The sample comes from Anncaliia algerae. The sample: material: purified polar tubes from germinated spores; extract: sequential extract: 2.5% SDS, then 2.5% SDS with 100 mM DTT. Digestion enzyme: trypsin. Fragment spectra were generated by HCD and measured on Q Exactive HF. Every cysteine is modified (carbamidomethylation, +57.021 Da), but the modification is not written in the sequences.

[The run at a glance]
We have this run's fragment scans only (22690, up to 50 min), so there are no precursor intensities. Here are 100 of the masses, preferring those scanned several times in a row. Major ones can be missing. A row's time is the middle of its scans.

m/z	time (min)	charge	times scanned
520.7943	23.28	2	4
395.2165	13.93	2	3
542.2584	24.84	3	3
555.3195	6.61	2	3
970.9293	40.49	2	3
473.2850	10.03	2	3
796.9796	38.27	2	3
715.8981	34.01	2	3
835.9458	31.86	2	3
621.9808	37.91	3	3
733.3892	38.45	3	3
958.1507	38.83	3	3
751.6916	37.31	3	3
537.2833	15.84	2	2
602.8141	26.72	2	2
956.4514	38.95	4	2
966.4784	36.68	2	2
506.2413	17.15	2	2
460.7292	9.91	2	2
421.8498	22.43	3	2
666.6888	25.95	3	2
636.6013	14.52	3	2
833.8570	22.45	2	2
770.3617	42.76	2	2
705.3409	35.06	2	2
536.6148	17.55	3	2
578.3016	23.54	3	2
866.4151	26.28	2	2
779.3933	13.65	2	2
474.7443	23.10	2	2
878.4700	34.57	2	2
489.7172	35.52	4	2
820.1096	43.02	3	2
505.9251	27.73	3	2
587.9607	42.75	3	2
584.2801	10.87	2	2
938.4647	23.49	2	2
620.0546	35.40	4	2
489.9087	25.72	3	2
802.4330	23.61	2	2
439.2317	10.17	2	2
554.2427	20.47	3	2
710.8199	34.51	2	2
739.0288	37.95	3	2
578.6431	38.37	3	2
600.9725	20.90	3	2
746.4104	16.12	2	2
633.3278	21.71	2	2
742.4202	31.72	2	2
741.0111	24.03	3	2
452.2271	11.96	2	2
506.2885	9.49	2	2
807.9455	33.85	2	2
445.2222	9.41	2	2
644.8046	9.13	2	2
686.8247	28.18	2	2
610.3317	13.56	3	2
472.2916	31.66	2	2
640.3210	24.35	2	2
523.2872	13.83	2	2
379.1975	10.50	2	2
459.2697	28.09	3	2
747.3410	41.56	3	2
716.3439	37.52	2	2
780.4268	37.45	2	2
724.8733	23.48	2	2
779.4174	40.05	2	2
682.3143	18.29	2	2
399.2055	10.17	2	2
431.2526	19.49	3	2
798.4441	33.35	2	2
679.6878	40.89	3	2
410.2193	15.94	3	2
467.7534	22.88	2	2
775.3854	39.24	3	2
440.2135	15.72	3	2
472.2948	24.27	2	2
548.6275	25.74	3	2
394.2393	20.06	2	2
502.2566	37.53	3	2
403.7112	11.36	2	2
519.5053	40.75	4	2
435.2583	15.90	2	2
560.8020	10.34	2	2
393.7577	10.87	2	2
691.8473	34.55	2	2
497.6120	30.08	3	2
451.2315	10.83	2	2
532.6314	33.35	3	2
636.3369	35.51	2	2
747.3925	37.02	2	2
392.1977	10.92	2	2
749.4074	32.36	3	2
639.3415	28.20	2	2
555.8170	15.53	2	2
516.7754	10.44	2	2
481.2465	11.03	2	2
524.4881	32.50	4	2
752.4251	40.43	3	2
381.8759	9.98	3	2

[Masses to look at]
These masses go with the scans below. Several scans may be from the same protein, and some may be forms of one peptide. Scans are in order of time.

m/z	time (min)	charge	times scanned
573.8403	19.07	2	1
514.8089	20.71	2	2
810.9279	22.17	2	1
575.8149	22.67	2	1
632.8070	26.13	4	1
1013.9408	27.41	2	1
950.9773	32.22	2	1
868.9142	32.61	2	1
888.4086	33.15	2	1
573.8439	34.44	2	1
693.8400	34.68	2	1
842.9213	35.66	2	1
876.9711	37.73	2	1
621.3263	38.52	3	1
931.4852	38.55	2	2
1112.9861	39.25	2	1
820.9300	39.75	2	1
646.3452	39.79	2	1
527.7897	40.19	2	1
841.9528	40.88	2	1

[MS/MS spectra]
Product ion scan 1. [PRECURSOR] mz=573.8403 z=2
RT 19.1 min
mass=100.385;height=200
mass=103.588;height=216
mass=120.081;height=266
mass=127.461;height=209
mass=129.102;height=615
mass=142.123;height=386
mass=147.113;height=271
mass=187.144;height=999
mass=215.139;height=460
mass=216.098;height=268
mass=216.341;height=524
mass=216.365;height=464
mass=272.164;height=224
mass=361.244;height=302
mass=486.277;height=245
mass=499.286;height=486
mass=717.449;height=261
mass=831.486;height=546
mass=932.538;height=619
Peak identities: 187.144: a2; 932.538: y10; 129.102: y1-H2O; 831.486: y9; 215.139: b2; 361.244: y3; 147.113: y1; 216.098: internal TGG; 717.449: y7
Candidate peptides: {"ITTGGTLAATLK": "high"}
Protein: Histone deacetylase (H312_01150, A0A059F2H3)

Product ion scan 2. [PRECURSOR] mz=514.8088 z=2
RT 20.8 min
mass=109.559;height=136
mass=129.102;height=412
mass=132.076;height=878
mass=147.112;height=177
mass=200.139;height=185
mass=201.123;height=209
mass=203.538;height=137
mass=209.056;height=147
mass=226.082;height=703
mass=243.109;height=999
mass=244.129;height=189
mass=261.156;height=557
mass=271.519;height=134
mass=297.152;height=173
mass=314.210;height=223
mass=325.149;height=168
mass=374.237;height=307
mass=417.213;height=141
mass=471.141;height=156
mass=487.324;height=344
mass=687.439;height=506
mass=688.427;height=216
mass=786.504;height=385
Peak identities: 243.109: b2; 226.082: b2-NH3; 261.156: y2; 687.439: y6; 129.102: y1-H2O; 786.504: y7; 487.324: y4; 374.237: y3; 201.123: internal SI; 244.129: y2-NH3; 147.112: y1; 325.149: b3-NH3
Candidate peptides: {"NQVSILLNK": "very high"}
Protein: Glycerol-3-phosphate dehydrogenase [NAD(+)] (H312_01191, A0A059F2H4)

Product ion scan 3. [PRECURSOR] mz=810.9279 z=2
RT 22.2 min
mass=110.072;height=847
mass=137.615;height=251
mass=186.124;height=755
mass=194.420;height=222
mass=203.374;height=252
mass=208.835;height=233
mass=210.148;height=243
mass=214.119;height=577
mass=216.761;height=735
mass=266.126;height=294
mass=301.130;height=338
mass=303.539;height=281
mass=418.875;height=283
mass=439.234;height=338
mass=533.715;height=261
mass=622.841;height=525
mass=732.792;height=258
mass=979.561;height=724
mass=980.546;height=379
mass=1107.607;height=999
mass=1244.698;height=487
Peak identities: 1107.607: y9; 110.072: imm H; 186.124: a2; 979.561: y8; 214.119: b2; 622.841: y10 2+; 1244.698: y10; 301.130: internal YH; 439.234: y3; 266.126: internal HQ
Candidate peptides: {"NVYHQSLINLYTR": "high"}
Protein: Large ribosomal subunit protein uL15/eL18 domain-containing protein (H312_03541, A0A059EWK5)

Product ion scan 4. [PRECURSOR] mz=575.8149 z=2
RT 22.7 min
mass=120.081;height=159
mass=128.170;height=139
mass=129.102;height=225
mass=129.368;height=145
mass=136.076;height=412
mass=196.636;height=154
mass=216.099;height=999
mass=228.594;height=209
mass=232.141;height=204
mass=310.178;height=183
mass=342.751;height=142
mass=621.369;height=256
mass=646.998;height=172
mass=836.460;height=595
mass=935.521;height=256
Peak identities: 216.099: b2; 836.460: y7; 136.076: imm Y; 621.369: y5; 935.521: y8; 232.141: y2
Candidate peptides: {"TNVSQYIIGR": "high"}
Protein: SAC domain-containing protein (H312_01770, A0A059F0J4)

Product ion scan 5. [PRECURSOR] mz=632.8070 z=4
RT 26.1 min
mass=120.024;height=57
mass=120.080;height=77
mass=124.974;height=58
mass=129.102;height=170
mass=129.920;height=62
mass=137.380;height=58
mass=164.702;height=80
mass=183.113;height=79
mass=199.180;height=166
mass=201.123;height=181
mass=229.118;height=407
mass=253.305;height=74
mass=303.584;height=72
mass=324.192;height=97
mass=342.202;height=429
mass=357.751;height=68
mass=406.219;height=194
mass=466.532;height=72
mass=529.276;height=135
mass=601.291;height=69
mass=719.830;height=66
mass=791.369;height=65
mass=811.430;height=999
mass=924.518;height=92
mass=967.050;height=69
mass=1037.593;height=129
Peak identities: none
Candidate peptides: no confident match
Part of the spectrum fits: EVIIPLGGNEPK/2 at m/z 633.36, with 229.118: b2; 342.202: b3; 601.291: y6; 811.430: y8; 924.518: y9; 1037.593: y10

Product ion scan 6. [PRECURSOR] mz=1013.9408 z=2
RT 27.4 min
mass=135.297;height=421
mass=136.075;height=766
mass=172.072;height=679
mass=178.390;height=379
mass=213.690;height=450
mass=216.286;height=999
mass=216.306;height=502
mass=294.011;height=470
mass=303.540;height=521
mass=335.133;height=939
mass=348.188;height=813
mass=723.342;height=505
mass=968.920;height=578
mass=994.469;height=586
Peak identities: 335.133: b3; 348.188: y4; 136.075: imm Y; 172.072: b2; 723.342: y7
Candidate peptides: {"GNYFSESNIYENNFSGGK": "low"}
Protein: SAC domain-containing protein (H312_01770, A0A059F0J4), if the peptide is right

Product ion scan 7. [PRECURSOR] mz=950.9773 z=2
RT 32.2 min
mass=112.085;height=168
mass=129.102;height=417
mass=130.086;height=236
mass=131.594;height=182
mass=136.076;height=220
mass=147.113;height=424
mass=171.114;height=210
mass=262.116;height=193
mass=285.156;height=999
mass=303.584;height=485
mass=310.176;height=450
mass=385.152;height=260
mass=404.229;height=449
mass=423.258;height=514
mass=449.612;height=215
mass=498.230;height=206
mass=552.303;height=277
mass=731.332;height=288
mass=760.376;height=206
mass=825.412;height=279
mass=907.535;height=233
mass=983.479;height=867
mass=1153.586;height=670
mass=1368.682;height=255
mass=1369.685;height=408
Peak identities: 285.156: b3; 983.479: y8; 1153.586: y10; 423.258: y3; 310.176: y2; 147.113: y1; 129.102: y1-H2O; 1369.685: y12 13C; 731.332: b7-NH3; 825.412: y6; 552.303: y4; 1368.682: y12; 130.086: y1-NH3; 136.076: imm Y; 171.114: b2; 262.116: internal NF
Candidate peptides: {"LGNFTSQGIGTCLELYK": "very high"}
Protein: Glycerol-3-phosphate dehydrogenase [NAD(+)] (H312_01191, A0A059F2H4)

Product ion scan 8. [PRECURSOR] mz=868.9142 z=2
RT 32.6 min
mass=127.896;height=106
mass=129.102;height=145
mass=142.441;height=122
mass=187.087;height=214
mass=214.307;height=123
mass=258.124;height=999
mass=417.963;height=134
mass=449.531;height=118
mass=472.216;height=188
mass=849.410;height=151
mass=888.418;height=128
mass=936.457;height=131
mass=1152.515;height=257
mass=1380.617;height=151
Peak identities: 258.124: b2; 1152.515: y10; 472.216: b4; 1380.617: y12; 849.410: y7; 936.457: y8; 888.418: b8
Candidate peptides: {"AWVDISESNQFDVAR": "high"}
Protein: Preprotein translocase, SecY subunit (H312_00227, A0A059F5E1)

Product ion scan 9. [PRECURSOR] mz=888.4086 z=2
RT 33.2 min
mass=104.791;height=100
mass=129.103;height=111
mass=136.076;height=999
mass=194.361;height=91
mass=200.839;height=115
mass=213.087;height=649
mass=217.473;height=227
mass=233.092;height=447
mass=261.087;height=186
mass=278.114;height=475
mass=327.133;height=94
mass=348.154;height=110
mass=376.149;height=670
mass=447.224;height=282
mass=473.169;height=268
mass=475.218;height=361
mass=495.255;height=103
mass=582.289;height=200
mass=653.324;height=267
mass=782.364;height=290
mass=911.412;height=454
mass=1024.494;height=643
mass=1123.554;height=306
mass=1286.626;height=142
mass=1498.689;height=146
Peak identities: 136.076: imm Y; 376.149: internal PDY; 213.087: internal PD; 1024.494: y9; 278.114: b2; 911.412: y8; 475.218: internal PDYV; 1123.554: y10; 782.364: y7; 473.169: b4-NH3; 653.324: y6; 582.289: y5; 261.087: b2-NH3; 1498.689: y13; 1286.626: y11; 129.103: y1-H2O; 495.255: y4
Candidate peptides: {"YNPDYVIEEASNSFK": "very high"}
Protein: SAC domain-containing protein (H312_01770, A0A059F0J4)

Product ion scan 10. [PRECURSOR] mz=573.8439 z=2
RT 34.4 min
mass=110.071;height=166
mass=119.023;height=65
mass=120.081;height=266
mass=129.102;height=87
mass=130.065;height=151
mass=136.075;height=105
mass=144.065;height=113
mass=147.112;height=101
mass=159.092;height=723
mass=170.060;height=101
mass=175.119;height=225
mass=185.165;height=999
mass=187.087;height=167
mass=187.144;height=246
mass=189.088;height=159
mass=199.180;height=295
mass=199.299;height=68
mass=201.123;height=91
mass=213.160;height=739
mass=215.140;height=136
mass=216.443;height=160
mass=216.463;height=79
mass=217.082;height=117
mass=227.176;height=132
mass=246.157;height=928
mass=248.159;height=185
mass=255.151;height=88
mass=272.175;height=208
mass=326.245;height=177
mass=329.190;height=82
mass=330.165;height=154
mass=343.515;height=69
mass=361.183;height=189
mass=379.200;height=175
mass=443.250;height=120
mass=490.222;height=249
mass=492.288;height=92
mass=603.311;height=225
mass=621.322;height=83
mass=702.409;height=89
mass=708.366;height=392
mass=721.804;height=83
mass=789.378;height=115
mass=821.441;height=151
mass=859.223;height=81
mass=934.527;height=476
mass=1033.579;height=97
Peak identities: 185.165: a2; 213.160: b2; 934.527: y8; 708.366: y6; 199.180: internal LI-CO; 603.311: y5-H2O; 361.183: y3-H2O; 248.159: y2; 326.245: b3; 379.200: y3; 189.088: internal SE-CO; 330.165: internal ISE; 821.441: y7; 227.176: internal LI; 443.250: internal LISE; 217.082: internal SE; 147.112: y1; 1033.579: y9; 492.288: y4; 201.123: internal IS; 129.102: y1-H2O; 621.322: y5
Candidate peptides: {"LVLISELMTK": "very high"}
Protein: ABC transporter domain-containing protein (H312_03340, A0A059EWG5)

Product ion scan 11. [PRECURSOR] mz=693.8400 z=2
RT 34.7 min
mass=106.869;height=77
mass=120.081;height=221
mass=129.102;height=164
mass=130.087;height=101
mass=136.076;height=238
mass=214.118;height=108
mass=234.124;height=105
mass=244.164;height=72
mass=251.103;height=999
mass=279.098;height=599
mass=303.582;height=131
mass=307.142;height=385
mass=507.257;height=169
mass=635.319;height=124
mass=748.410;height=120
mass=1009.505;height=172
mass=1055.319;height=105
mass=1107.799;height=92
Peak identities: 251.103: a2; 279.098: b2; 307.142: y2; 136.076: imm Y; 120.081: imm F; 1009.505: y8; 507.257: y4; 129.102: y1-H2O; 635.319: y5; 748.410: y6; 214.118: internal VN; 130.087: y1-NH3
Candidate peptides: {"DYVNFLQTVCK": "very high"}
Protein: Histone deacetylase (H312_01150, A0A059F2H3)

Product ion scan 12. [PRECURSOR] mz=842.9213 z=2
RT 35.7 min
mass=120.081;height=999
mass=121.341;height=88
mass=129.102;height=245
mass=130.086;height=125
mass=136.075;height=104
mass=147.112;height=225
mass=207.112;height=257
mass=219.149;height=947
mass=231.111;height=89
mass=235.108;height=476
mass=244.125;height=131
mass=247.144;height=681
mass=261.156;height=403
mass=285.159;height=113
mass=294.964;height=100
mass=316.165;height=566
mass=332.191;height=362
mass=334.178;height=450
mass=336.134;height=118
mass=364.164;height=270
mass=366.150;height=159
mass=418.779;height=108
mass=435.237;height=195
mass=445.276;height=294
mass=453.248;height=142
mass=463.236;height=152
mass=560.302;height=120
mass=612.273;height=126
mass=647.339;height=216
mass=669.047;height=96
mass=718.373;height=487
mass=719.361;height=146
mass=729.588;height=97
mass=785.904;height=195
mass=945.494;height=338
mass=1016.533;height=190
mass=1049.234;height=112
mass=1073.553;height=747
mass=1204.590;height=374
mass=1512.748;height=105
Peak identities: 120.081: imm F; 219.149: a2; 1073.553: y11; 247.144: b2; 316.165: b3-H2O; 718.373: y7; 235.108: internal FS; 334.178: b3; 261.156: y2; 1204.590: y12; 332.191: y3; 945.494: y9; 445.276: y4; 207.112: internal FS-CO; 129.102: y1-H2O; 147.112: y1; 647.339: y6; 1016.533: y10; 366.150: internal SFM; 463.236: b4-H2O; 244.125: y2-NH3; 130.086: y1-NH3; 560.302: y5; 336.134: internal FMG
Candidate peptides: {"VFSFMGANIASDIANK": "very high"}
Protein: Glycerol-3-phosphate dehydrogenase [NAD(+)] (H312_01191, A0A059F2H4)

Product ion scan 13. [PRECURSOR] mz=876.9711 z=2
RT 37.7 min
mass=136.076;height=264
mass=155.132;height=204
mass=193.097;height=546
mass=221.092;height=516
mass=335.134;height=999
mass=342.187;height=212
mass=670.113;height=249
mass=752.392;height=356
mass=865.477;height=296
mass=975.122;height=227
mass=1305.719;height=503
Peak identities: 335.134: b3; 193.097: a2; 221.092: b2; 1305.719: y13; 752.392: y8; 865.477: y9; 136.076: imm Y
Candidate peptides: {"GYNIPMLVIGGGGYTIK": "high"}
Protein: Histone deacetylase (H312_01150, A0A059F2H3)

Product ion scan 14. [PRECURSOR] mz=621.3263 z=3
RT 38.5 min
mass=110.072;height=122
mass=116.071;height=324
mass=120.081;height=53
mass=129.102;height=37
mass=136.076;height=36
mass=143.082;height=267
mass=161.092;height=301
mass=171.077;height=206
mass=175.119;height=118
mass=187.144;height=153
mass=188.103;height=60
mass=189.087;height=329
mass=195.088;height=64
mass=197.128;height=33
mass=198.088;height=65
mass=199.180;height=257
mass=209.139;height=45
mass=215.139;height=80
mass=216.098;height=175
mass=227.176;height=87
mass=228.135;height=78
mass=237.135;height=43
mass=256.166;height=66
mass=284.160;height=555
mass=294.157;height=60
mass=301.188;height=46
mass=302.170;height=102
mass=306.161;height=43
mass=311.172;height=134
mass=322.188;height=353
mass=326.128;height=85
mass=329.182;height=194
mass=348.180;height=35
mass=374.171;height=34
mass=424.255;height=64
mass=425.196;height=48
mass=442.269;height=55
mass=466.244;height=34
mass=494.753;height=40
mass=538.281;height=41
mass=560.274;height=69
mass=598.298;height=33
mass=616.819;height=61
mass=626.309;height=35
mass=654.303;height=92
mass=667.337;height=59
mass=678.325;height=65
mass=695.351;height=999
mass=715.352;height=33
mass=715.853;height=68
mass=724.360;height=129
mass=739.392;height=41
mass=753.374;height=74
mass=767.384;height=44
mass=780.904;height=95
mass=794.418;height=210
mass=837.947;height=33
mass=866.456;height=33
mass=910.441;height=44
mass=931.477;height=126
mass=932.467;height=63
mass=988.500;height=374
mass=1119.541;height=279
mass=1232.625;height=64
Peak identities: 695.351: y5; 284.160: b3-H2O; 988.500: y8; 322.188: y2; 189.087: b2; 161.092: a2; 1119.541: y9; 199.180: internal LI-CO; 794.418: y6; 171.077: b2-H2O; 329.182: internal INT; 216.098: internal NT; 187.144: internal TL-CO; 311.172: internal INT-H2O; 724.360: y12 2+; 110.072: imm H; 175.119: y1; 302.170: b3; 780.904: y13 2+; 227.176: internal LI; 326.128: internal MGH; 215.139: internal TL; 228.135: internal IN; 560.274: y9 2+; 715.853: y12-NH3 2+; 198.088: internal NT-H2O; 678.325: y5-NH3; 1232.625: y10; 195.088: internal GH; 616.819: y10 2+; 294.157: internal GHV; 188.103: internal NT-CO; 667.337: y11 2+; 442.269: internal TLIN; 120.081: imm F; 425.196: internal MGHV; 209.139: internal HV-CO; 237.135: internal HV; 494.753: y8 2+; 348.180: y5 2+; 374.171: internal PFE; 466.244: y7 2+; 197.128: internal VP; 598.298: y4; 715.352: y12-H2O 2+
Candidate peptides: {"STLINTLMGHVPFEFR": "very high"}
Protein: ABC transporter domain-containing protein (H312_03340, A0A059EWG5)

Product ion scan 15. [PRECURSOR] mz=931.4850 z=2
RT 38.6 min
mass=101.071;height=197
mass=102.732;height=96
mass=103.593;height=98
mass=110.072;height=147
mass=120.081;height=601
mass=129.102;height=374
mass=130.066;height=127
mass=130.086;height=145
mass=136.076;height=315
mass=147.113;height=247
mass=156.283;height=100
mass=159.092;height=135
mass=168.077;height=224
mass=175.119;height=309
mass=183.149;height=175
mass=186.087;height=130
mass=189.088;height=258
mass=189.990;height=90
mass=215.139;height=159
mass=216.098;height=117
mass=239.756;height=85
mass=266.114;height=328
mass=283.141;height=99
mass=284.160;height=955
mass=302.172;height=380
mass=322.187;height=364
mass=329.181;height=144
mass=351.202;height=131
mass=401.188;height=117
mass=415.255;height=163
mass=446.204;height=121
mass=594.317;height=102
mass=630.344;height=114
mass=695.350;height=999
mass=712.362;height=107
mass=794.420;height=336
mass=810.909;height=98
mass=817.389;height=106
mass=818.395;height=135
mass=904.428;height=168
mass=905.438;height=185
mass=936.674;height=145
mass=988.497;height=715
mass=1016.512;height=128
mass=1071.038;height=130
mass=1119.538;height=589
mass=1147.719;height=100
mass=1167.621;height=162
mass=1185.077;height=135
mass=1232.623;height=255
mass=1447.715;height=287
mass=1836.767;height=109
The same neutral mass as scan 14, in a different charge state and at about the same time. Recurring here: that scan's b3, y1, y2, y5, y6, y8, y9 and y10.
Peak identities: 695.350: y5; 284.160: b3-H2O; 988.497: y8; 120.081: imm F; 1119.538: y9; 302.172: b3; 322.187: y2; 794.420: y6; 175.119: y1; 1447.715: y12; 189.088: b2; 1232.623: y10; 415.255: b4; 1167.621: b11; 215.139: internal TL; 110.072: imm H; 329.181: internal INT; 216.098: internal NT; 630.344: b6
Candidate peptides: {"STLINTLMGHVPFEFR": "very high"}
Protein: ABC transporter domain-containing protein (H312_03340, A0A059EWG5)

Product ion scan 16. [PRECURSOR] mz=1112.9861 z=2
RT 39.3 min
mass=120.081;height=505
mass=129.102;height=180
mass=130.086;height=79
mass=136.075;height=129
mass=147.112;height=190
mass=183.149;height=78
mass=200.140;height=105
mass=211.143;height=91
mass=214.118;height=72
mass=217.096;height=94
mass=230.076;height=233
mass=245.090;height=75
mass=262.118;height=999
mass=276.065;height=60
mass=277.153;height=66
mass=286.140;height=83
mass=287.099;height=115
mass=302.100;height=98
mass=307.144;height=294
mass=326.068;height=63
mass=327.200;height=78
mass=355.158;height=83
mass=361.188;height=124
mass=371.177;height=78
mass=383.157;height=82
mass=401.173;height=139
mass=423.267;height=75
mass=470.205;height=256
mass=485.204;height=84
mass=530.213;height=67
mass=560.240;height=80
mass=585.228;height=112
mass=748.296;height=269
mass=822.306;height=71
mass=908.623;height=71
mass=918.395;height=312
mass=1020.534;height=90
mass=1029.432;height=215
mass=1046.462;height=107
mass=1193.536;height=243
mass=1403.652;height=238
Peak identities: 262.118: b2; 120.081: imm F; 918.395: y7; 307.144: y2; 748.296: y5; 470.205: y3; 1193.536: y9; 1403.652: y11; 1029.432: y8-NH3; 147.112: y1; 129.102: y1-H2O; 136.075: imm Y; 361.188: b3; 585.228: y4; 1046.462: y8; 211.143: internal PI; 286.140: internal VGE; 130.086: y1-NH3; 183.149: internal PI-CO; 245.090: b2-NH3; 214.118: internal NV; 822.306: b7; 277.153: internal LY; 276.065: internal DC
Candidate peptides: {"FNVGEDCPIFQGLYDYCK": "very high"}
Protein: Histone deacetylase (H312_01150, A0A059F2H3)

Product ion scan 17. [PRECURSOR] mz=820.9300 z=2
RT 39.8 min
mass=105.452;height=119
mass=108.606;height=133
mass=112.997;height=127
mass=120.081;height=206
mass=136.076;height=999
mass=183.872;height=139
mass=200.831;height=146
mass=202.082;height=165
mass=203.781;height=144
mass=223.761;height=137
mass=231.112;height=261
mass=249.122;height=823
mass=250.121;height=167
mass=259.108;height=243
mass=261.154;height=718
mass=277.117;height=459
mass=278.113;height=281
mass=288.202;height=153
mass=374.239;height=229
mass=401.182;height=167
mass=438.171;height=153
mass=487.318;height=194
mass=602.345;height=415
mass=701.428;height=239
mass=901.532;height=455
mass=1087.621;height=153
Peak identities: 136.076: imm Y; 249.122: a2; 261.154: y2; 277.117: b2; 901.532: y8; 602.345: y5; 278.113: internal YN; 259.108: b2-H2O; 701.428: y6; 374.239: y3; 120.081: imm F; 487.318: y4; 202.082: internal NS; 1087.621: y10
Candidate peptides: {"EFYNSVSLVDLINK": "very high"}
Protein: Glycerol-3-phosphate dehydrogenase [NAD(+)] (H312_01191, A0A059F2H4)

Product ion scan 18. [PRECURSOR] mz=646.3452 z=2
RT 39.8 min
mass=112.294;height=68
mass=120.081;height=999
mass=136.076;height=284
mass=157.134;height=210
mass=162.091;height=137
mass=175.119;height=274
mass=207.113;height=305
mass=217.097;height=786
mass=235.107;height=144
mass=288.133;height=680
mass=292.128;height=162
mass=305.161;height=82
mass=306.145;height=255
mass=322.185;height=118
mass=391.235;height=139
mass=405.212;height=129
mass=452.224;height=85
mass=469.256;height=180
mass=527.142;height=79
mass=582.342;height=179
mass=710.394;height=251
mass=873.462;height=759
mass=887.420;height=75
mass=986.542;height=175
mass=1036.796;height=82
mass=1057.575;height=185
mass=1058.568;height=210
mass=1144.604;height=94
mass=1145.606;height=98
Peak identities: 120.081: imm F; 217.097: b2-H2O; 873.462: y6; 288.133: b3-H2O; 207.113: a2; 136.076: imm Y; 175.119: y1; 306.145: b3; 710.394: y5; 1057.575: y8; 469.256: y3; 582.342: y4; 986.542: y7; 292.128: internal YQ; 235.107: b2; 405.212: internal LYQ; 322.185: y2; 1145.606: y9 13C; 1144.604: y9; 452.224: y3-NH3; 305.161: y2-NH3
Candidate peptides: {"FSALYQIFFR": "very high"}
Protein: Preprotein translocase, SecY subunit (H312_00227, A0A059F5E1)

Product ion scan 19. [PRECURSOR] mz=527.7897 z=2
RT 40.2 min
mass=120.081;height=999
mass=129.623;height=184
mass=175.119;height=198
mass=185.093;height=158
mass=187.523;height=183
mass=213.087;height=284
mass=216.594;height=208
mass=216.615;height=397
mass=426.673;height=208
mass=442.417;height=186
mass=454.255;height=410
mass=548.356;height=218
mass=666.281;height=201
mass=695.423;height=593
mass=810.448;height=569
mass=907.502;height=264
Peak identities: 120.081: imm F; 695.423: y5; 810.448: y6; 454.255: y7 2+; 213.087: internal PD; 907.502: y7; 548.356: y4; 175.119: y1; 185.093: internal PD-CO
Candidate peptides: {"FPDFFLIR": "very high"}
Protein: Preprotein translocase, SecY subunit (H312_00227, A0A059F5E1)

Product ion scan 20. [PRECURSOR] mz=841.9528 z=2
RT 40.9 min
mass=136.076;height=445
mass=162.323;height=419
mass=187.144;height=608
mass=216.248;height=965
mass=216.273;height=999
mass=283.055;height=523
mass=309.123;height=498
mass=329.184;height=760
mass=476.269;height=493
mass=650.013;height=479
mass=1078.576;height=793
Peak identities: 1078.576: y9; 329.184: b3; 187.144: a2; 476.269: y4; 136.076: imm Y
Candidate peptides: {"ITNLYDFNLLESIK": "low"}
Protein: Serine aminopeptidase S33 domain-containing protein (H312_00522, A0A059F4E0), if the peptide is right

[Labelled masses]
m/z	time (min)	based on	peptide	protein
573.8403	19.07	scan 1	ITTGGTLAATLK	Histone deacetylase (A0A059F2H3)
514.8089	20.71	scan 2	NQVSILLNK	Glycerol-3-phosphate dehydrogenase [NAD(+)] (A0A059F2H4)
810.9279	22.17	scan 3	NVYHQSLINLYTR	Large ribosomal subunit protein uL15/eL18 domain-containing protein (A0A059EWK5)
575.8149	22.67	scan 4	TNVSQYIIGR	SAC domain-containing protein (A0A059F0J4)
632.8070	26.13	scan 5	unknown	-
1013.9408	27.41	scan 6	GNYFSESNIYENNFSGGK (uncertain)	SAC domain-containing protein (A0A059F0J4), if the peptide is right
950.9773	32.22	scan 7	LGNFTSQGIGTCLELYK	Glycerol-3-phosphate dehydrogenase [NAD(+)] (A0A059F2H4)
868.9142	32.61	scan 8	AWVDISESNQFDVAR	Preprotein translocase, SecY subunit (A0A059F5E1)
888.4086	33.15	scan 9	YNPDYVIEEASNSFK	SAC domain-containing protein (A0A059F0J4)
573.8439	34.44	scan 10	LVLISELMTK	ABC transporter domain-containing protein (A0A059EWG5)
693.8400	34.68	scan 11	DYVNFLQTVCK	Histone deacetylase (A0A059F2H3)
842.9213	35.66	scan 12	VFSFMGANIASDIANK	Glycerol-3-phosphate dehydrogenase [NAD(+)] (A0A059F2H4)
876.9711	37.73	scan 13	GYNIPMLVIGGGGYTIK	Histone deacetylase (A0A059F2H3)
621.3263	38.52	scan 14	STLINTLMGHVPFEFR	ABC transporter domain-containing protein (A0A059EWG5)
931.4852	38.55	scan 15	STLINTLMGHVPFEFR	ABC transporter domain-containing protein (A0A059EWG5)
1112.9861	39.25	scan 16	FNVGEDCPIFQGLYDYCK	Histone deacetylase (A0A059F2H3)
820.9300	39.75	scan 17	EFYNSVSLVDLINK	Glycerol-3-phosphate dehydrogenase [NAD(+)] (A0A059F2H4)
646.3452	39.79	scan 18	FSALYQIFFR	Preprotein translocase, SecY subunit (A0A059F5E1)
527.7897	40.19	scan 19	FPDFFLIR	Preprotein translocase, SecY subunit (A0A059F5E1)
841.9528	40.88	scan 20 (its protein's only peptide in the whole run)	ITNLYDFNLLESIK (uncertain)	Serine aminopeptidase S33 domain-containing protein (A0A059F4E0), if the peptide is right (rests on one peptide)

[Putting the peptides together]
- Scans 1, 11, 13 and 16: 4 peptides of Histone deacetylase (H312_01150, A0A059F2H3). These scans cover residues 64-74, 87-116 and 283-299 of its 412 residues.
- Scans 2, 7, 12 and 17: 4 peptides of Glycerol-3-phosphate dehydrogenase [NAD(+)] (H312_01191, A0A059F2H4). These scans cover residues 34-56, 139-154 and 277-293 of its 331 residues.
- Scans 4 and 9: 2 peptides of SAC domain-containing protein (H312_01770, A0A059F0J4). These scans cover residues 247-261 and 359-368 of its 527 residues. Scan 6 may belong here too.
- Scans 8, 18 and 19: 3 peptides of Preprotein translocase, SecY subunit (H312_00227, A0A059F5E1). These scans cover residues 237-246, 322-329 and 385-399 of its 482 residues.
- Scans 10, 14 and 15: 2 peptides of ABC transporter domain-containing protein (H312_03340, A0A059EWG5). These scans cover residues 50-65 and 152-161 of its 615 residues.